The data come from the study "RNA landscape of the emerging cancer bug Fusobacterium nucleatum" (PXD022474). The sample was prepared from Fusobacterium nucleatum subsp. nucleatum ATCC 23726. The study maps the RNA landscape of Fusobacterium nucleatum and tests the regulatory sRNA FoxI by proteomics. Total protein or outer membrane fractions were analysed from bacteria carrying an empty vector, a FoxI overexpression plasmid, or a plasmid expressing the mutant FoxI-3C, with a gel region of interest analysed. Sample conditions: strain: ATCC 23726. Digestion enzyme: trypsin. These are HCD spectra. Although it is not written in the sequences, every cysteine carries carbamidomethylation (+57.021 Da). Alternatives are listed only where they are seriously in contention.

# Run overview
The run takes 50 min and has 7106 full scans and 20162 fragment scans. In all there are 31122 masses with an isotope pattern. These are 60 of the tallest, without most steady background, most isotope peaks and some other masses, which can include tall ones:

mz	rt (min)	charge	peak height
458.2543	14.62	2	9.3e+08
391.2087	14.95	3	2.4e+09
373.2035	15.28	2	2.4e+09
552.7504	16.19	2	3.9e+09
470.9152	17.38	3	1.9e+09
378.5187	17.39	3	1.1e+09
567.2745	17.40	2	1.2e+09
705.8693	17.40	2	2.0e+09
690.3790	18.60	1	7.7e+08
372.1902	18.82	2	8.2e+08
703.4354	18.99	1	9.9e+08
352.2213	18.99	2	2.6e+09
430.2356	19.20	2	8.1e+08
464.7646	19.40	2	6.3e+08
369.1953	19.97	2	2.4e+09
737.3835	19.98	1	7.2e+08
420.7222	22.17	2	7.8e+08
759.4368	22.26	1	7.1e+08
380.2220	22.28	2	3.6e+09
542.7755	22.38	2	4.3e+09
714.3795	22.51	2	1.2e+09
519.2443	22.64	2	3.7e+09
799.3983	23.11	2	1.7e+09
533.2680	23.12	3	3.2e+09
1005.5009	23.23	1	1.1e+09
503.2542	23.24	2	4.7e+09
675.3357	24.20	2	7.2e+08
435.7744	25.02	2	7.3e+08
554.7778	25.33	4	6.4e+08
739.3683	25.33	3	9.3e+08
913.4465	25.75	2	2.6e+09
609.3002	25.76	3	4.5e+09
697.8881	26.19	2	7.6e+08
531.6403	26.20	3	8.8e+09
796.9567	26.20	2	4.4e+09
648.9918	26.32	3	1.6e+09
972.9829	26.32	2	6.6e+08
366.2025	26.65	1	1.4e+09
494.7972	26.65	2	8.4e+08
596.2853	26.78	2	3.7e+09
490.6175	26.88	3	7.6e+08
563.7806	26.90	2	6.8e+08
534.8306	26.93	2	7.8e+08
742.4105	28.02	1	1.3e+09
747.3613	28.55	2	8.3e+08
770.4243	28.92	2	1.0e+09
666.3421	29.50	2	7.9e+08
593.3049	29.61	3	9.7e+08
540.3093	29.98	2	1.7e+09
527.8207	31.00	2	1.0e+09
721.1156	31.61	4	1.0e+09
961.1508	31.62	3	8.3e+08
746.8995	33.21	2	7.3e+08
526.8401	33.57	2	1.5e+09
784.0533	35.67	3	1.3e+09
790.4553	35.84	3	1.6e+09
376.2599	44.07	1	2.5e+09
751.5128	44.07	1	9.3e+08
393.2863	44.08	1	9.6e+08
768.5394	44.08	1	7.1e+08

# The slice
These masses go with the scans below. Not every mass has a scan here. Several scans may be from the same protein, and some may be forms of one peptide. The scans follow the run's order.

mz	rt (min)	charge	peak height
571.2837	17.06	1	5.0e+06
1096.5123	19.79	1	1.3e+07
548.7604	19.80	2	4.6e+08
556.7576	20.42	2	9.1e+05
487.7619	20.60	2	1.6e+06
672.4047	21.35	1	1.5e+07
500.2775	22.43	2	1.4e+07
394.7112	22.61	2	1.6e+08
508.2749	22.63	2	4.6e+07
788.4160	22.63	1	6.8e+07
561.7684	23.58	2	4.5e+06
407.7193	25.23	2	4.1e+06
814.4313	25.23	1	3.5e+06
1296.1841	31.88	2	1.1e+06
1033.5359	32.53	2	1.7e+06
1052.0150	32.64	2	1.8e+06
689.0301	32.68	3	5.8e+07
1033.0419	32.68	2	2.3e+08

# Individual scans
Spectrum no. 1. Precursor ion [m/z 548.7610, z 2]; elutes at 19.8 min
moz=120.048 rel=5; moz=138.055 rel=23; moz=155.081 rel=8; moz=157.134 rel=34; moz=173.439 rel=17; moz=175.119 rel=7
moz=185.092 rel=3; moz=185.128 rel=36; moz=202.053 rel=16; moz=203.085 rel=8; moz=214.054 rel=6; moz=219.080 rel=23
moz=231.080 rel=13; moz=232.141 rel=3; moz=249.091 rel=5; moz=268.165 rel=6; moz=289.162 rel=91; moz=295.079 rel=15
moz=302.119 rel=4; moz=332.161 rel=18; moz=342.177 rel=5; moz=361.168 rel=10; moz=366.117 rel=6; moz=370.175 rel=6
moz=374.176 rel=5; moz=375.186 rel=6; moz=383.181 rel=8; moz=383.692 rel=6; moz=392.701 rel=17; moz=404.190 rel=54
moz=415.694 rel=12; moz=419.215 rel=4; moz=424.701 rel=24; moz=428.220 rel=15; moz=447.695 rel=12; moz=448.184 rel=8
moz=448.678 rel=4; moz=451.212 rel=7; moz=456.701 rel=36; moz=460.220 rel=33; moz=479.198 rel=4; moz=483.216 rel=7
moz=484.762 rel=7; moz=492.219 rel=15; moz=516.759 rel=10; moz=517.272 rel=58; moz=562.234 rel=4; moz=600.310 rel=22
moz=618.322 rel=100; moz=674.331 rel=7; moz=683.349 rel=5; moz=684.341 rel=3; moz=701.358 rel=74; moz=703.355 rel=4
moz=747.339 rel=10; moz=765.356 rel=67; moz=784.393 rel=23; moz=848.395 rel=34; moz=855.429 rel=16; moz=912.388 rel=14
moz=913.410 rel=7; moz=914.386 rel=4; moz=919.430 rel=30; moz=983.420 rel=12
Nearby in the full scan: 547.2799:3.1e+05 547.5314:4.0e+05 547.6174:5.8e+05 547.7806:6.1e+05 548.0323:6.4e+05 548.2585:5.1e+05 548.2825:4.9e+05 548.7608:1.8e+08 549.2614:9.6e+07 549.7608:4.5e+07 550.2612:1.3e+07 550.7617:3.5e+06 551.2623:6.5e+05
What it could be: {"IAM[+15.9949]M[+15.9949]TLDGGR": "confident"}
Source protein: Acyl-CoA dehydrogenase, C-terminal domain protein (bcd2, D5RDU9)
Matched peaks: 618.322 is y6, 289.162 is y3, 701.358 is y7-CH4SO, 765.356 is y7, 517.272 is y5, 404.190 is y4, 456.701 is y8++, 185.128 is b2, 157.134 is a2, 848.395 is y8-CH4SO, 460.220 is y9-CH4SO++, 919.430 is y9-CH4SO, 424.701 is y8-CH4SO++, 219.080 is internal AM[+15.9949], 600.310 is y6-H2O, 332.161 is b3, 295.079 is internal M[+15.9949]M[+15.9949], 492.219 is y9++, 912.388 is y8, 231.080 is internal M[+15.9949]T-H2O, 447.695 is y8-H2O++, 983.420 is y9, 516.759 is prec-CH4SO++, 747.339 is y7-H2O, 383.181 is y7++, 448.184 is y8-NH3++, 483.216 is y9-H2O++, 175.119 is y1, 268.165 is b3-CH4SO, 366.117 is internal AM[+15.9949]M[+15.9949], 374.176 is y7-H2O++, 249.091 is internal M[+15.9949]T, 562.234 is b5-H2O, 479.198 is b4, 232.141 is y2

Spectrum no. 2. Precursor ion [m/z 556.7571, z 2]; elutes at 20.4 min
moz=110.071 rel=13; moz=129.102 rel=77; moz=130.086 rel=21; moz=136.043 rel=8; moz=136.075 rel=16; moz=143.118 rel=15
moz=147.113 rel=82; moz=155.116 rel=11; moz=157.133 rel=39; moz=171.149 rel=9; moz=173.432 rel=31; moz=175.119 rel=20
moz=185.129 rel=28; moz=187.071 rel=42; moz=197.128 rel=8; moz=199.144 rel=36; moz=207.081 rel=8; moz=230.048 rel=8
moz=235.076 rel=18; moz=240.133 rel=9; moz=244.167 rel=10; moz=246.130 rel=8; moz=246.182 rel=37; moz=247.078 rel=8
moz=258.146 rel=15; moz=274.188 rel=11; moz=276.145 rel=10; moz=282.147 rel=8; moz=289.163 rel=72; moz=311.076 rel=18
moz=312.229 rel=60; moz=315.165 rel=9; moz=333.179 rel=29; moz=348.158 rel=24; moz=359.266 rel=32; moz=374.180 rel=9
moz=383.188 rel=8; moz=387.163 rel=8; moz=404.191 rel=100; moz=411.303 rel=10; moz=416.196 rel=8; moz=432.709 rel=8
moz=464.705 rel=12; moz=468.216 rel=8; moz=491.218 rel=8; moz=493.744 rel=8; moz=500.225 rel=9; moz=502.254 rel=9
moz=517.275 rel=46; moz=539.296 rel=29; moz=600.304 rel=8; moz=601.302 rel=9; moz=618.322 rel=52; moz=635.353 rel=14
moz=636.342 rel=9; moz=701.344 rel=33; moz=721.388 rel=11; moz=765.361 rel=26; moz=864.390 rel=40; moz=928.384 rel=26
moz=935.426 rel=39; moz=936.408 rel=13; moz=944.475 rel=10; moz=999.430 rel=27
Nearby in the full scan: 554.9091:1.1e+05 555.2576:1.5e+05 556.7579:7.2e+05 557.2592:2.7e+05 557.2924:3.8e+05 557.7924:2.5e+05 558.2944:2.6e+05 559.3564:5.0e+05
Relative to scan 1, the neutral mass is about 15.99 Da heavier. The peaks in common include scan 1's b2, y1, y3, y4, y5, y6, y7 and y7++. Shifted by that mass, divided by the ion's charge: that scan's b3 to 348.158, y8 to 928.384, y8++ to 464.705, y9 to 999.430, y9++ to 500.225.
What it could be: {"IAM[+31.9898]M[+15.9949]TLDGGR": "fairly confident"}
Source protein: Acyl-CoA dehydrogenase, C-terminal domain protein (bcd2, D5RDU9)
Matched peaks: 404.191 is y4, 289.163 is y3, 618.322 is y6, 517.275 is y5, 864.390 is y8-CH4SO, 935.426 is y9-CH4SO, 157.133 is a2, 185.129 is b2, 999.430 is y9, 765.361 is y7, 928.384 is y8, 348.158 is b3, 175.119 is y1, 464.705 is y8++, 500.225 is y9++, 374.180 is y7-H2O++, 601.302 is y6-NH3, 600.304 is y6-H2O, 468.216 is y9-CH4SO++, 383.188 is y7++, 387.163 is y4-NH3, 491.218 is y9-H2O++

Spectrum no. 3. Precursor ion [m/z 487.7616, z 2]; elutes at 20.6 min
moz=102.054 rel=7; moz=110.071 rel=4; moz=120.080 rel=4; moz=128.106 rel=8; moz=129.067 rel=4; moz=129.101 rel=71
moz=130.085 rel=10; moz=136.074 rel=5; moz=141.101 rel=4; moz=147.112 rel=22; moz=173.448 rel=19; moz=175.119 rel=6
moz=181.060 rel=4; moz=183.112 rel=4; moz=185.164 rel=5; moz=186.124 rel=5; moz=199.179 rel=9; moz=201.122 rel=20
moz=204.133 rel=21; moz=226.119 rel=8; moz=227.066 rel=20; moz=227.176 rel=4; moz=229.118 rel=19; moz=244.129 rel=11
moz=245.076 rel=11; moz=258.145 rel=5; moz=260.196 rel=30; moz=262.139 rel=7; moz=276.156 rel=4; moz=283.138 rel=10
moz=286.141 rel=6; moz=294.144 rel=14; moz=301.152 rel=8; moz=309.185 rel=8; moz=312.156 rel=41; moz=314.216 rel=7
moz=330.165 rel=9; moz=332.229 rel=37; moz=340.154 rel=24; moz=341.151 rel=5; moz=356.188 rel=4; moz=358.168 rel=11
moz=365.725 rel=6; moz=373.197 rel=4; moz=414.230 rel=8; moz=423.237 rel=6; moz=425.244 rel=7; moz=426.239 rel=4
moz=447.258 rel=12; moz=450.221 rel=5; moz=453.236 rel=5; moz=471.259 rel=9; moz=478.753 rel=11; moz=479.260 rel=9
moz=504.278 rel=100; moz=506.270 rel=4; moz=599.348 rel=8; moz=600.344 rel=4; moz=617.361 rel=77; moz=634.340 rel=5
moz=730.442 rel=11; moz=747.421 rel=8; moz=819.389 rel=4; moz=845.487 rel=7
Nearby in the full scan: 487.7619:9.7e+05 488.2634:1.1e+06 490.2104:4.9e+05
What it could be: {"EN[+0.9840]LLGDKGK": "confident"}
Source protein: Acyl-CoA dehydrogenase, C-terminal domain protein (bcd2, D5RDU9)
Matched peaks: 504.278 is y5, 617.361 is y6, 129.101 is y1-H2O, 332.229 is y3, 340.154 is b3-H2O, 147.112 is y1, 204.133 is y2, 201.122 is internal N[+0.9840]L-CO, 227.066 is b2-H2O, 229.118 is internal N[+0.9840]L, 447.258 is y4, 245.076 is b2, 730.442 is y7, 358.168 is b3, 478.753 is prec-H2O++, 244.129 is y5-NH3++, 130.085 is y1-NH3, 199.179 is internal LL-CO, 330.165 is a3, 599.348 is y6-H2O, 309.185 is y6++, 414.230 is y8-H2O++, 301.152 is internal GDK, 845.487 is y8, 102.054 is a1, 314.216 is y3-H2O, 365.725 is y7++, 423.237 is y8++, 286.141 is internal LGD, 453.236 is b4-H2O, 186.124 is y2-H2O, 227.176 is internal LL, 600.344 is y6-NH3

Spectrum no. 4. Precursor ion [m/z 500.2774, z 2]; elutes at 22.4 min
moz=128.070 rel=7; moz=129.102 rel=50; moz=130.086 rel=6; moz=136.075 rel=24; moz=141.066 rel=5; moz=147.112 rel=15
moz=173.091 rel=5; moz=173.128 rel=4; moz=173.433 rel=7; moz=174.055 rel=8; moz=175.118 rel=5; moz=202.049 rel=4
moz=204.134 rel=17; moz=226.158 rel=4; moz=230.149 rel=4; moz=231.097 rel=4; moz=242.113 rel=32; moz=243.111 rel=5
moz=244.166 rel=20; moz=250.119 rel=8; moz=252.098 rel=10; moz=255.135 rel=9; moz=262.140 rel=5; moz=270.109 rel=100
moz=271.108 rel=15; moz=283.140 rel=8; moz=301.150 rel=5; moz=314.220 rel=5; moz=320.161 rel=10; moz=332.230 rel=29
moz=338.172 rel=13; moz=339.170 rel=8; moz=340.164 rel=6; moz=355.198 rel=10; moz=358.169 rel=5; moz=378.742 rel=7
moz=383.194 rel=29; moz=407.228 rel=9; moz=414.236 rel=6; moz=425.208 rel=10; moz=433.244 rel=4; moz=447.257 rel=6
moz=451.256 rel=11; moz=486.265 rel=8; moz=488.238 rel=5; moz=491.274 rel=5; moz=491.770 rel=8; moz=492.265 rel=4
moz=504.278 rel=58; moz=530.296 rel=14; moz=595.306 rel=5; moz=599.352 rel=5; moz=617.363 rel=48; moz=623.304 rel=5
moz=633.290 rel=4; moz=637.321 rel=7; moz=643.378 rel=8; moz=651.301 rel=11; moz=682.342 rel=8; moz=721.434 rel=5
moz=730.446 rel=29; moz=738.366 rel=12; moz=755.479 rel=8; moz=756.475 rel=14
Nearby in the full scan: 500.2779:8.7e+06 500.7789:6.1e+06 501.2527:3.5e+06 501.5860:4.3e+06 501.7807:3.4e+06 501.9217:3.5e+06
Against scan 3, the neutral mass is about 25.03 Da heavier. Recurring here: scan 3's y1, y2, y3, y4, y5, y6 and y7. Moved by the same mass: scan 3's b2 to 270.109, b3 to 383.194.
What it could be: {"[+26.0157]-ENLLGDKGK": "fairly confident"}
Source protein: Acyl-CoA dehydrogenase, C-terminal domain protein (bcd2, D5RDU9)
Matched peaks: 270.109 is b2, 504.278 is y5, 129.102 is y1-H2O, 617.363 is y6, 242.113 is a2, 383.194 is b3, 332.230 is y3, 730.446 is y7, 204.134 is y2, 147.112 is y1, 651.301 is b6-NH3, 355.198 is a3, 252.098 is b2-H2O, 486.265 is y5-H2O, 128.070 is a1, 414.236 is y8-NH3++, 130.086 is y1-NH3, 447.257 is y4, 491.274 is prec-H2O++, 599.352 is y6-H2O, 301.150 is internal GDK, 314.220 is y3-H2O

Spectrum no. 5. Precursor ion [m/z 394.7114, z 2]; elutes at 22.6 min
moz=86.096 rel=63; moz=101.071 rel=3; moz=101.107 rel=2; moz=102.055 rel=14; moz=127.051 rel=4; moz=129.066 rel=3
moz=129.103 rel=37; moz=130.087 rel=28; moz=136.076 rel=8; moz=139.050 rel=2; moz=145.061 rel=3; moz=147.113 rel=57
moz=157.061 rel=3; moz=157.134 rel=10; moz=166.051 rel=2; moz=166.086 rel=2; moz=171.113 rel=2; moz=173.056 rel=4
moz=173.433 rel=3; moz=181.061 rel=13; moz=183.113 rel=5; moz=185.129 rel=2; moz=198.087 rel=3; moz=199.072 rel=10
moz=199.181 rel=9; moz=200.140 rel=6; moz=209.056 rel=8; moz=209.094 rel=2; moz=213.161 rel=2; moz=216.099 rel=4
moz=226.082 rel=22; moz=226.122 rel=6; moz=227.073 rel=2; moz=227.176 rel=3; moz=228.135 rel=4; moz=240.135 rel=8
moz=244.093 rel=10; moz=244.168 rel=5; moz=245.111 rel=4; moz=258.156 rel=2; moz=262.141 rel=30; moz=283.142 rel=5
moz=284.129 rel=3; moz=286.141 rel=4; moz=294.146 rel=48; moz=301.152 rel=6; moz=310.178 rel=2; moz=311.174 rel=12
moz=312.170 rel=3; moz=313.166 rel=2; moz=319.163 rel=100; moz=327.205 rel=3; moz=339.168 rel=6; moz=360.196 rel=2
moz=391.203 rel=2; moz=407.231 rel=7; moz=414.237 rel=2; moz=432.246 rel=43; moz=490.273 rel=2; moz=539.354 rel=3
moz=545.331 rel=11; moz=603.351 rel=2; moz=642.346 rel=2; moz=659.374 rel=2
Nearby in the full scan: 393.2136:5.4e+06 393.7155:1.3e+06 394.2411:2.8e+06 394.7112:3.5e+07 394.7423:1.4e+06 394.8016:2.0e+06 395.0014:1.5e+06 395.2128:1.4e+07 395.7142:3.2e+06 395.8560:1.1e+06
What it could be: {"ENLLGDK": "confident"}
Source protein: Acyl-CoA dehydrogenase, C-terminal domain protein (bcd2, D5RDU9)
Matched peaks: 319.163 is y3, 86.096 is immonium L/I, 147.113 is y1, 432.246 is y4, 129.103 is y1-H2O, 262.141 is y2, 130.087 is y1-NH3, 226.082 is b2-H2O, 102.055 is a1, 545.331 is y5, 244.093 is b2, 199.181 is internal LL-CO, 200.140 is internal NL-CO, 339.168 is b3-H2O, 301.152 is y3-H2O, 286.141 is internal LGD, 173.056 is internal GD, 228.135 is internal NL, 216.099 is a2, 245.111 is y2-NH3, 227.176 is internal LL, 145.061 is internal GD-CO, 171.113 is internal LG, 659.374 is y6, 642.346 is y6-NH3, 101.107 is immonium K, 414.237 is y4-H2O

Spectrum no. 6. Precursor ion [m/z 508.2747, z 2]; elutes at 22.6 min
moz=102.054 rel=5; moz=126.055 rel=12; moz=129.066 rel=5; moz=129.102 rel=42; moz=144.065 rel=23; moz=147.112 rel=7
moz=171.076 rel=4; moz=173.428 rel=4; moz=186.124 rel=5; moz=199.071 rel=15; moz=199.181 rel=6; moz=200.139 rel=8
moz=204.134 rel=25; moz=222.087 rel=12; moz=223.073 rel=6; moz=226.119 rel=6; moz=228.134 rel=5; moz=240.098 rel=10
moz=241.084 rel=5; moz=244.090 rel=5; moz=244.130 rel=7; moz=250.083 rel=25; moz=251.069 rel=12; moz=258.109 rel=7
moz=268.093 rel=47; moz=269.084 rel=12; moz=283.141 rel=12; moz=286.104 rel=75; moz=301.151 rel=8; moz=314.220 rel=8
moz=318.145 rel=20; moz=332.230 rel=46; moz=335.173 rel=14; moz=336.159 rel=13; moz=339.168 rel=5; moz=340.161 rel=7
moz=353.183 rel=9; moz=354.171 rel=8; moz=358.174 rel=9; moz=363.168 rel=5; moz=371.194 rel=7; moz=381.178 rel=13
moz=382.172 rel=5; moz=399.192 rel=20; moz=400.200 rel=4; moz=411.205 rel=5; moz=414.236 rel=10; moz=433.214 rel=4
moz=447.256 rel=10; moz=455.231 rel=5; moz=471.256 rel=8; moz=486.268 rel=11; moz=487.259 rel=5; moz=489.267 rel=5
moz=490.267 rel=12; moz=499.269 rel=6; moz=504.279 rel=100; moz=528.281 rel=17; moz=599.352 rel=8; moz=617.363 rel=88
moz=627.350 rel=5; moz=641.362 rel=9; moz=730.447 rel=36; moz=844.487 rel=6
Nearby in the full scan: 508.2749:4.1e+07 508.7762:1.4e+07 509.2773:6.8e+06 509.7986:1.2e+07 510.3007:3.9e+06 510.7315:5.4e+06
Against scan 4, this peptide measures about 15.99 Da heavier. Shared peaks include scan 4's y1, y2, y3, y4, y5, y6 and y7. Moved by the same mass: scan 4's b2 to 286.104, b3 to 399.192.
What it could be: {"[+42.0106]-ENLLGDKGK": "fairly confident"}
Source protein: Acyl-CoA dehydrogenase, C-terminal domain protein (bcd2, D5RDU9)
Matched peaks: 504.279 is y5, 617.363 is y6, 286.104 is b2, 268.093 is b2-H2O, 332.230 is y3, 129.102 is y1-H2O, 730.447 is y7, 204.134 is y2, 144.065 is a1, 399.192 is b3, 381.178 is b3-H2O, 486.268 is y5-H2O, 414.236 is y8-NH3++, 447.256 is y4, 358.174 is internal GDKG, 200.139 is internal NL-CO, 314.220 is y3-H2O, 301.151 is internal GDK, 599.352 is y6-H2O, 244.130 is y5-NH3++, 147.112 is y1, 258.109 is a2, 371.194 is a3, 844.487 is y8, 499.269 is prec-H2O++, 228.134 is internal NL, 102.054 is immonium E, 186.124 is y2-H2O

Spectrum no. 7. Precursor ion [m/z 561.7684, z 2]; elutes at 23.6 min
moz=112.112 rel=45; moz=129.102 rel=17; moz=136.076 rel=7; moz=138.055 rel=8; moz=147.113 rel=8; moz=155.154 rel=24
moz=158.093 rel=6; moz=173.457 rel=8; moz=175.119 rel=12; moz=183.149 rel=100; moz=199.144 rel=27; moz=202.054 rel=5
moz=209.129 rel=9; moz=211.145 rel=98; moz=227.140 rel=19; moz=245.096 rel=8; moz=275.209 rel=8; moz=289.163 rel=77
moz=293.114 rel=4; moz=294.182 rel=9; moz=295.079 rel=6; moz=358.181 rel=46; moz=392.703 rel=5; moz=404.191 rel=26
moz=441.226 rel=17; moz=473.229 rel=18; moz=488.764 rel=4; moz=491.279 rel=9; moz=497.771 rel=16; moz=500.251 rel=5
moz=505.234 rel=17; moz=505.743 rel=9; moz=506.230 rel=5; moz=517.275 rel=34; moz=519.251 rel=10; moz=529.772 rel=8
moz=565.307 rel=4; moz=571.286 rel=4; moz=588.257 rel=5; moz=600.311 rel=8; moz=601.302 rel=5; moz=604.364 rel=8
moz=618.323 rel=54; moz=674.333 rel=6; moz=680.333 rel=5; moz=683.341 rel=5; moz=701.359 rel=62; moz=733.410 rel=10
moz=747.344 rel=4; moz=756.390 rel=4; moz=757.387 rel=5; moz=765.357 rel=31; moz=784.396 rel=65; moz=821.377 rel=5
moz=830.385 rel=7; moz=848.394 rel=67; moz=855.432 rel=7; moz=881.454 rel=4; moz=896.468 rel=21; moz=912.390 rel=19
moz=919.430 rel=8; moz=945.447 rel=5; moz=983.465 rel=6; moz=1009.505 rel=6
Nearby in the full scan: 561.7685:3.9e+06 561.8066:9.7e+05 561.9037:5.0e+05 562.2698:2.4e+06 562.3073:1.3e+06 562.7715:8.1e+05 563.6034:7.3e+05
Relative to scan 1, this peptide measures about 26.01 Da heavier. Recurring here: scan 1's y1, y3, y4, y5, y6 and y7. Moved by the same mass: scan 1's b3 to 358.181.
What it could be: {"[+42.0106]-IAMM[+15.9949]TLDGGR": "fairly confident"}
Source protein: Acyl-CoA dehydrogenase, C-terminal domain protein (bcd2, D5RDU9)
Matched peaks: 289.163 is y3, 701.359 is y7-CH4SO, 618.323 is y6, 358.181 is b3, 517.275 is y5, 765.357 is y7, 199.144 is a2, 404.191 is y4, 227.140 is b2, 175.119 is y1, 209.129 is b2-H2O, 600.311 is y6-H2O, 529.772 is prec-CH4SO++, 158.093 is y1-NH3, 601.302 is y6-NH3, 500.251 is y5-NH3, 588.257 is b5-H2O, 747.344 is y7-H2O

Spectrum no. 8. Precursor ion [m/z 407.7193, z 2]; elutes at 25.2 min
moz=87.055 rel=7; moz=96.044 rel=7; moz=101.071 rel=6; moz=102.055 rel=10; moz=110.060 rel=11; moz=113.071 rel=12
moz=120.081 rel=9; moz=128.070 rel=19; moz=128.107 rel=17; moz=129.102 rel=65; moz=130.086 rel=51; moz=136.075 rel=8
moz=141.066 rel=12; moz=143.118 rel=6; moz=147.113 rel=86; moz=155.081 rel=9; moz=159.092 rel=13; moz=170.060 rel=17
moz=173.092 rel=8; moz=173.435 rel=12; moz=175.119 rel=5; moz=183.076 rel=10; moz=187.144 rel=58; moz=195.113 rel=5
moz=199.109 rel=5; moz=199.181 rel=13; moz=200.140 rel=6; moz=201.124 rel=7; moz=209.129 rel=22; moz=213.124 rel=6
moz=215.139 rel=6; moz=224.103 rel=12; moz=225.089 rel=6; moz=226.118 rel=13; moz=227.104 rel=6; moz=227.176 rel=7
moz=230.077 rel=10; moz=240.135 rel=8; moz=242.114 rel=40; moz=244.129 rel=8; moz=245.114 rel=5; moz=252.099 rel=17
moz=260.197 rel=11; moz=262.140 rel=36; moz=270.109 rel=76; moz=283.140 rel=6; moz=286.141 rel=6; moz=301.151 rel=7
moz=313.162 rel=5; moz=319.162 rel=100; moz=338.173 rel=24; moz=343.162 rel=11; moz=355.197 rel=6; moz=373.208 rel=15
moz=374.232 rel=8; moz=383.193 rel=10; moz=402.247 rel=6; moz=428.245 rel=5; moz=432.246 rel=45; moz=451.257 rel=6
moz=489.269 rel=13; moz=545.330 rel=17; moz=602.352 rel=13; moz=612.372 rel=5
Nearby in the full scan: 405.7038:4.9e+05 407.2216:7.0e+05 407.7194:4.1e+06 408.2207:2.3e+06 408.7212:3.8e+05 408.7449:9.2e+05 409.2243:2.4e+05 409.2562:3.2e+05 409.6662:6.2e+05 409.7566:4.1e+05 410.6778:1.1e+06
Compared with scan 5, the neutral mass is about 26.02 Da heavier. The peaks in common include that scan's y1, y2, y3, y4 and y5. Moved by the same mass: that scan's b2 to 270.109.
What it could be: {"[+26.0157]-ENLLGDK": "fairly confident"}
Source protein: Acyl-CoA dehydrogenase, C-terminal domain protein (bcd2, D5RDU9)
Matched peaks: 319.162 is y3, 147.113 is y1, 270.109 is b2, 129.102 is y1-H2O, 130.086 is y1-NH3, 432.246 is y4, 242.114 is a2, 262.140 is y2, 128.070 is a1, 545.330 is y5, 252.099 is b2-H2O, 199.181 is internal LL-CO, 102.055 is immonium E, 383.193 is b3, 244.129 is y2-H2O, 301.151 is y3-H2O, 87.055 is immonium N, 227.176 is internal LL, 355.197 is a3, 286.141 is internal LGD, 245.114 is y2-NH3

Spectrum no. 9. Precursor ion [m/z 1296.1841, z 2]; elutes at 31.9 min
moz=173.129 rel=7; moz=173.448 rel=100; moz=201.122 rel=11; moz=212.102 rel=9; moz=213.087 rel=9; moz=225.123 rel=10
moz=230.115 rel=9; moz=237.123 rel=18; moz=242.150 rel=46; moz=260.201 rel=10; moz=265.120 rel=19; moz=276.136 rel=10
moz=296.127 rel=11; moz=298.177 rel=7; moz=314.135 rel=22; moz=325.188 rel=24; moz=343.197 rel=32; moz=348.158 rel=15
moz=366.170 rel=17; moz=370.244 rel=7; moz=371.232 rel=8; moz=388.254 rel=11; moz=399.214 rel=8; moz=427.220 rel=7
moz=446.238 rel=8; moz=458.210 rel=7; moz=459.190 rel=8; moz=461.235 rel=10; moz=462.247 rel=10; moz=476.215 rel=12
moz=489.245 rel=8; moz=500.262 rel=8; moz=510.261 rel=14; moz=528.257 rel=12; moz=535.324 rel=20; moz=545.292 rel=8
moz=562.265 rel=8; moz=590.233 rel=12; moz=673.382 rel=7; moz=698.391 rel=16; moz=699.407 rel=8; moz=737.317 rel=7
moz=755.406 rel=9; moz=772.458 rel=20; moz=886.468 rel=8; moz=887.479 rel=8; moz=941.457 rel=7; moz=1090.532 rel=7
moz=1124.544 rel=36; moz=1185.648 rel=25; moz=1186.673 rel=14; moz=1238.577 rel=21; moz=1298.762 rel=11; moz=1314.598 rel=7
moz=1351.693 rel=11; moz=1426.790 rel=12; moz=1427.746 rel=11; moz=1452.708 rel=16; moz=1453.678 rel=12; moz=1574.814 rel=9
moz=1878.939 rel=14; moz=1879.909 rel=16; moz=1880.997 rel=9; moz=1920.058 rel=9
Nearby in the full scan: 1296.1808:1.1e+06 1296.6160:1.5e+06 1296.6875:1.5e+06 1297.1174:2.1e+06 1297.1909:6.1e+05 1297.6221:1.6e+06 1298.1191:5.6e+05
What it could be: {"SLAQFQNTQFQIANLDVKVEAAR": "fairly confident"}
Source protein: Acyl-CoA dehydrogenase, C-terminal domain protein (bcd2, D5RDU9)
Matched peaks: 1185.648 is y11, 772.458 is y7, 1426.790 is y13, 1298.762 is y12, 201.122 is b2, 545.292 is y5, 887.479 is y8, 446.238 is y4, 673.382 is y6, 173.129 is a2

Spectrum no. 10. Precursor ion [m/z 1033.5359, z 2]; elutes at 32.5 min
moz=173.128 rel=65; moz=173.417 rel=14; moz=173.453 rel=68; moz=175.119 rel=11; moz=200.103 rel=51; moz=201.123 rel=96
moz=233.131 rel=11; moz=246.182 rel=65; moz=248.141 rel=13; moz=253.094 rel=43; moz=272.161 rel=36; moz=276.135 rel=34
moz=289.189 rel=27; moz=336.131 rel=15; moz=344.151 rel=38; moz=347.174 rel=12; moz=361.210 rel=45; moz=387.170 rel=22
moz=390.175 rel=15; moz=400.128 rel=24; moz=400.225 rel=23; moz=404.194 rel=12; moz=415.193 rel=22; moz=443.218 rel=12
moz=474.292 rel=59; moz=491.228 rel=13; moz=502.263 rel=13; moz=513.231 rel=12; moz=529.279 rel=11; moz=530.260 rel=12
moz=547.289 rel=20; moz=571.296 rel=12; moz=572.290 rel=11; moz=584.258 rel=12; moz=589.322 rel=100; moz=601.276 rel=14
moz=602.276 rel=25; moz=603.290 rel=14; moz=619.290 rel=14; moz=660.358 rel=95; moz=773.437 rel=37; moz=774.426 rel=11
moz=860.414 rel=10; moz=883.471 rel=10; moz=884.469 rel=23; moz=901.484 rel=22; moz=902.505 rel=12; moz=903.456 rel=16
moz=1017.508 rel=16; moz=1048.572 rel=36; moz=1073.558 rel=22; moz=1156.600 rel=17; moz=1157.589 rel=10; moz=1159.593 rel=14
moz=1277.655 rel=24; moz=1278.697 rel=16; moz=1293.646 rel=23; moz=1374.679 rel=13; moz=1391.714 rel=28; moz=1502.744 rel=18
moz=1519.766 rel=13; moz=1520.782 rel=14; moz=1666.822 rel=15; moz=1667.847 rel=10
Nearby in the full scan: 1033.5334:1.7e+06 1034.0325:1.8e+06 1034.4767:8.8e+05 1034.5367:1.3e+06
Against scan 9, this peptide measures about 525.30 Da lighter. The peaks in common include scan 9's b2. Shifted by that mass: scan 9's y11 to 660.358 (y6 here), y13 to 901.484 (y8 here).
What it could be: {"SLAQFQNTQFQIAN[+0.9840]LDVK": "confident"}
Source protein: Acyl-CoA dehydrogenase, C-terminal domain protein (bcd2, D5RDU9)
Matched peaks: 589.322 is y5, 201.123 is b2, 660.358 is y6, 173.128 is a2, 246.182 is y2, 474.292 is y4, 200.103 is internal AQ, 361.210 is y3, 773.437 is y7, 1048.572 is y9, 272.161 is b3, 276.135 is internal QF, 1391.714 is y12, 1277.655 is y11, 1293.646 is b11, 884.469 is y8-NH3, 400.225 is b4, 901.484 is y8, 547.289 is b5, 1502.744 is y13-NH3, 1666.822 is y14, 390.175 is internal FQN, 1159.593 is y10-NH3, 1520.782 is y13 isotope, 1374.679 is y12-NH3, 491.228 is internal FQNT, 248.141 is internal QF-CO, 1519.766 is y13, 404.194 is internal QFQ, 347.174 is internal AQF, 530.260 is b5-NH3, 529.279 is b5-H2O, 572.290 is y5-NH3, 883.471 is y8-H2O

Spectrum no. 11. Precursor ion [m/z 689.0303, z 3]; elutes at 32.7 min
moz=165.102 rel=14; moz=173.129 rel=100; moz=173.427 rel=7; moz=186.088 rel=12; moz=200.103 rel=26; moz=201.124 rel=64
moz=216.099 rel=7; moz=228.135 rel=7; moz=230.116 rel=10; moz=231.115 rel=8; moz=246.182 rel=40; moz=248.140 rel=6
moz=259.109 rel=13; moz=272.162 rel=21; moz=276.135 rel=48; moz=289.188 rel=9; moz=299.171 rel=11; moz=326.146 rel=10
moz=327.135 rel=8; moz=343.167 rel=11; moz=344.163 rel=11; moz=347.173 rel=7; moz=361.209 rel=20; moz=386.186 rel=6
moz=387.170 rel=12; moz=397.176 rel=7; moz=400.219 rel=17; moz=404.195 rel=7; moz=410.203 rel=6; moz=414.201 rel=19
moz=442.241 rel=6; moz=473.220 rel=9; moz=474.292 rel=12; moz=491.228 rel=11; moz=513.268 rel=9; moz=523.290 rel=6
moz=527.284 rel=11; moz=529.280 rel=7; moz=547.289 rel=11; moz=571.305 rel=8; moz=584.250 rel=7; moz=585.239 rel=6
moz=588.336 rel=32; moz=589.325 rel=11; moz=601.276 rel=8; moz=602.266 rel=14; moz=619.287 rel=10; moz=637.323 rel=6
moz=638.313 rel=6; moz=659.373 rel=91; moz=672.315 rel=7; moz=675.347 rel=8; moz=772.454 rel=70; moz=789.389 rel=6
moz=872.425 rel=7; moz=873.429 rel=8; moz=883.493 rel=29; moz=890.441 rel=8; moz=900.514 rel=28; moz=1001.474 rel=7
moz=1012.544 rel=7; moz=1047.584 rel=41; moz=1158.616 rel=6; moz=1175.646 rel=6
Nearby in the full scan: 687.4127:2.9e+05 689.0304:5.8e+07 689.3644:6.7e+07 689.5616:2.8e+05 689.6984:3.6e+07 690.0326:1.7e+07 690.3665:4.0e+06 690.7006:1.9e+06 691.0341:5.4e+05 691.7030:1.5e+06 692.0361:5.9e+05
Against scan 10, the neutral mass is about 0.99 Da lighter. The peaks in common include scan 10's b2, b3, b4, b5, y2, y3 and y4. Shifted by that mass: scan 10's y5 to 588.336, y6 to 659.373, y7 to 772.454, y8 to 900.514, y9 to 1047.584.
What it could be: {"SLAQFQNTQFQIANLDVK": "confident"}
Source protein: Acyl-CoA dehydrogenase, C-terminal domain protein (bcd2, D5RDU9)
Matched peaks: 173.129 is a2, 659.373 is y6, 772.454 is y7, 201.124 is b2, 276.135 is internal QF, 1047.584 is y9, 246.182 is y2, 588.336 is y5, 883.493 is y8-NH3, 900.514 is y8, 200.103 is internal AQ, 272.162 is b3, 361.209 is y3, 414.201 is internal ANLD, 400.219 is b4, 474.292 is y4, 186.088 is internal AN, 299.171 is internal IAN, 491.228 is internal FQNT, 547.289 is b5, 230.116 is internal TQ, 890.441 is b8, 675.347 is b6, 571.305 is y5-NH3, 404.195 is internal QFQ, 347.173 is internal AQF, 216.099 is internal NT, 228.135 is internal NL, 529.280 is b5-H2O, 1001.474 is b9-NH3, 872.425 is b8-H2O, 1158.616 is y10-NH3, 789.389 is b7, 248.140 is internal QF-CO, 1175.646 is y10

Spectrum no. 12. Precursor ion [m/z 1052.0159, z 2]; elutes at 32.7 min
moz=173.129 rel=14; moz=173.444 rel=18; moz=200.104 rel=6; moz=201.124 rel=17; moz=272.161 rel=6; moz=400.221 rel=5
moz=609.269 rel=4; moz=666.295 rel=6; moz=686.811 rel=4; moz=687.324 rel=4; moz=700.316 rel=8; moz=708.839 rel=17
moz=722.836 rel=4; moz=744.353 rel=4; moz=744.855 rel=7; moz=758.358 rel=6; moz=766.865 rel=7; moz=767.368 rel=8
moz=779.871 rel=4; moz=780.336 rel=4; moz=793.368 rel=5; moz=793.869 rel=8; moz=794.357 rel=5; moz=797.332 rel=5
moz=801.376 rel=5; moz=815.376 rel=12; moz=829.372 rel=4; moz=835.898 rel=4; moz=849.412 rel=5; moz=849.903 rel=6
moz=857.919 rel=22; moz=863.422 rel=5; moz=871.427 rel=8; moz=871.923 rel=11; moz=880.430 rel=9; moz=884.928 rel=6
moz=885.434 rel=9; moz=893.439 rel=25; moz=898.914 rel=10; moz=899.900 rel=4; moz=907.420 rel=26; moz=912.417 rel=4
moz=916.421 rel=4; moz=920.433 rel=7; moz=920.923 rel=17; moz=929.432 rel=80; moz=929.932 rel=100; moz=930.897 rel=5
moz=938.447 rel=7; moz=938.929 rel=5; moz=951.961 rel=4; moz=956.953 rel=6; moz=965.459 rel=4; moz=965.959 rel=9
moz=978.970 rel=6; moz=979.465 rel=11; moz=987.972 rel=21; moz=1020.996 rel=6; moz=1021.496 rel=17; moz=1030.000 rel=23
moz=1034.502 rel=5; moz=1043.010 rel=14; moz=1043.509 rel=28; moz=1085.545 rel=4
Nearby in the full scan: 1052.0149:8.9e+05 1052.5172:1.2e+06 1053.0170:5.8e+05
What it could be: no confident match

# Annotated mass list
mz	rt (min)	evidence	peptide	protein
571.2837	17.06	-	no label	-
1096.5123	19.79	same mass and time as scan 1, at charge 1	IAM[+15.9949]M[+15.9949]TLDGGR	bcd2
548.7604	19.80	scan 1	IAM[+15.9949]M[+15.9949]TLDGGR	bcd2
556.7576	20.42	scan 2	IAM[+31.9898]M[+15.9949]TLDGGR	bcd2
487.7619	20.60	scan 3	EN[+0.9840]LLGDKGK	bcd2
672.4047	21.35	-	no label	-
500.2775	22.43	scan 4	[+26.0157]-ENLLGDKGK	bcd2
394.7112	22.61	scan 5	ENLLGDK	bcd2
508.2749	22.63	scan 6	[+42.0106]-ENLLGDKGK	bcd2
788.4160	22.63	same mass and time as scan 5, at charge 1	ENLLGDK	bcd2
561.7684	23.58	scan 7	[+42.0106]-IAMM[+15.9949]TLDGGR	bcd2
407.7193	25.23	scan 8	[+26.0157]-ENLLGDK	bcd2
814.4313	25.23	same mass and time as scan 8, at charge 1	[+26.0157]-ENLLGDK	bcd2
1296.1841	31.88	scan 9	SLAQFQNTQFQIANLDVKVEAAR	bcd2
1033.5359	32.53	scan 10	SLAQFQNTQFQIAN[+0.9840]LDVK	bcd2
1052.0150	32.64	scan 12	no label	-
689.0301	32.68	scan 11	SLAQFQNTQFQIANLDVK	bcd2
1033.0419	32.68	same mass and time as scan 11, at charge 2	SLAQFQNTQFQIANLDVK	bcd2

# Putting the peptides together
- Scans 1, 2, 3, 4, 5, 6, 7, 8, 9, 10 and 11: 5 peptides of Acyl-CoA dehydrogenase, C-terminal domain protein (bcd2, D5RDU9). These scans cover residues 224-232, 236-245 and 276-298 of its 381 residues.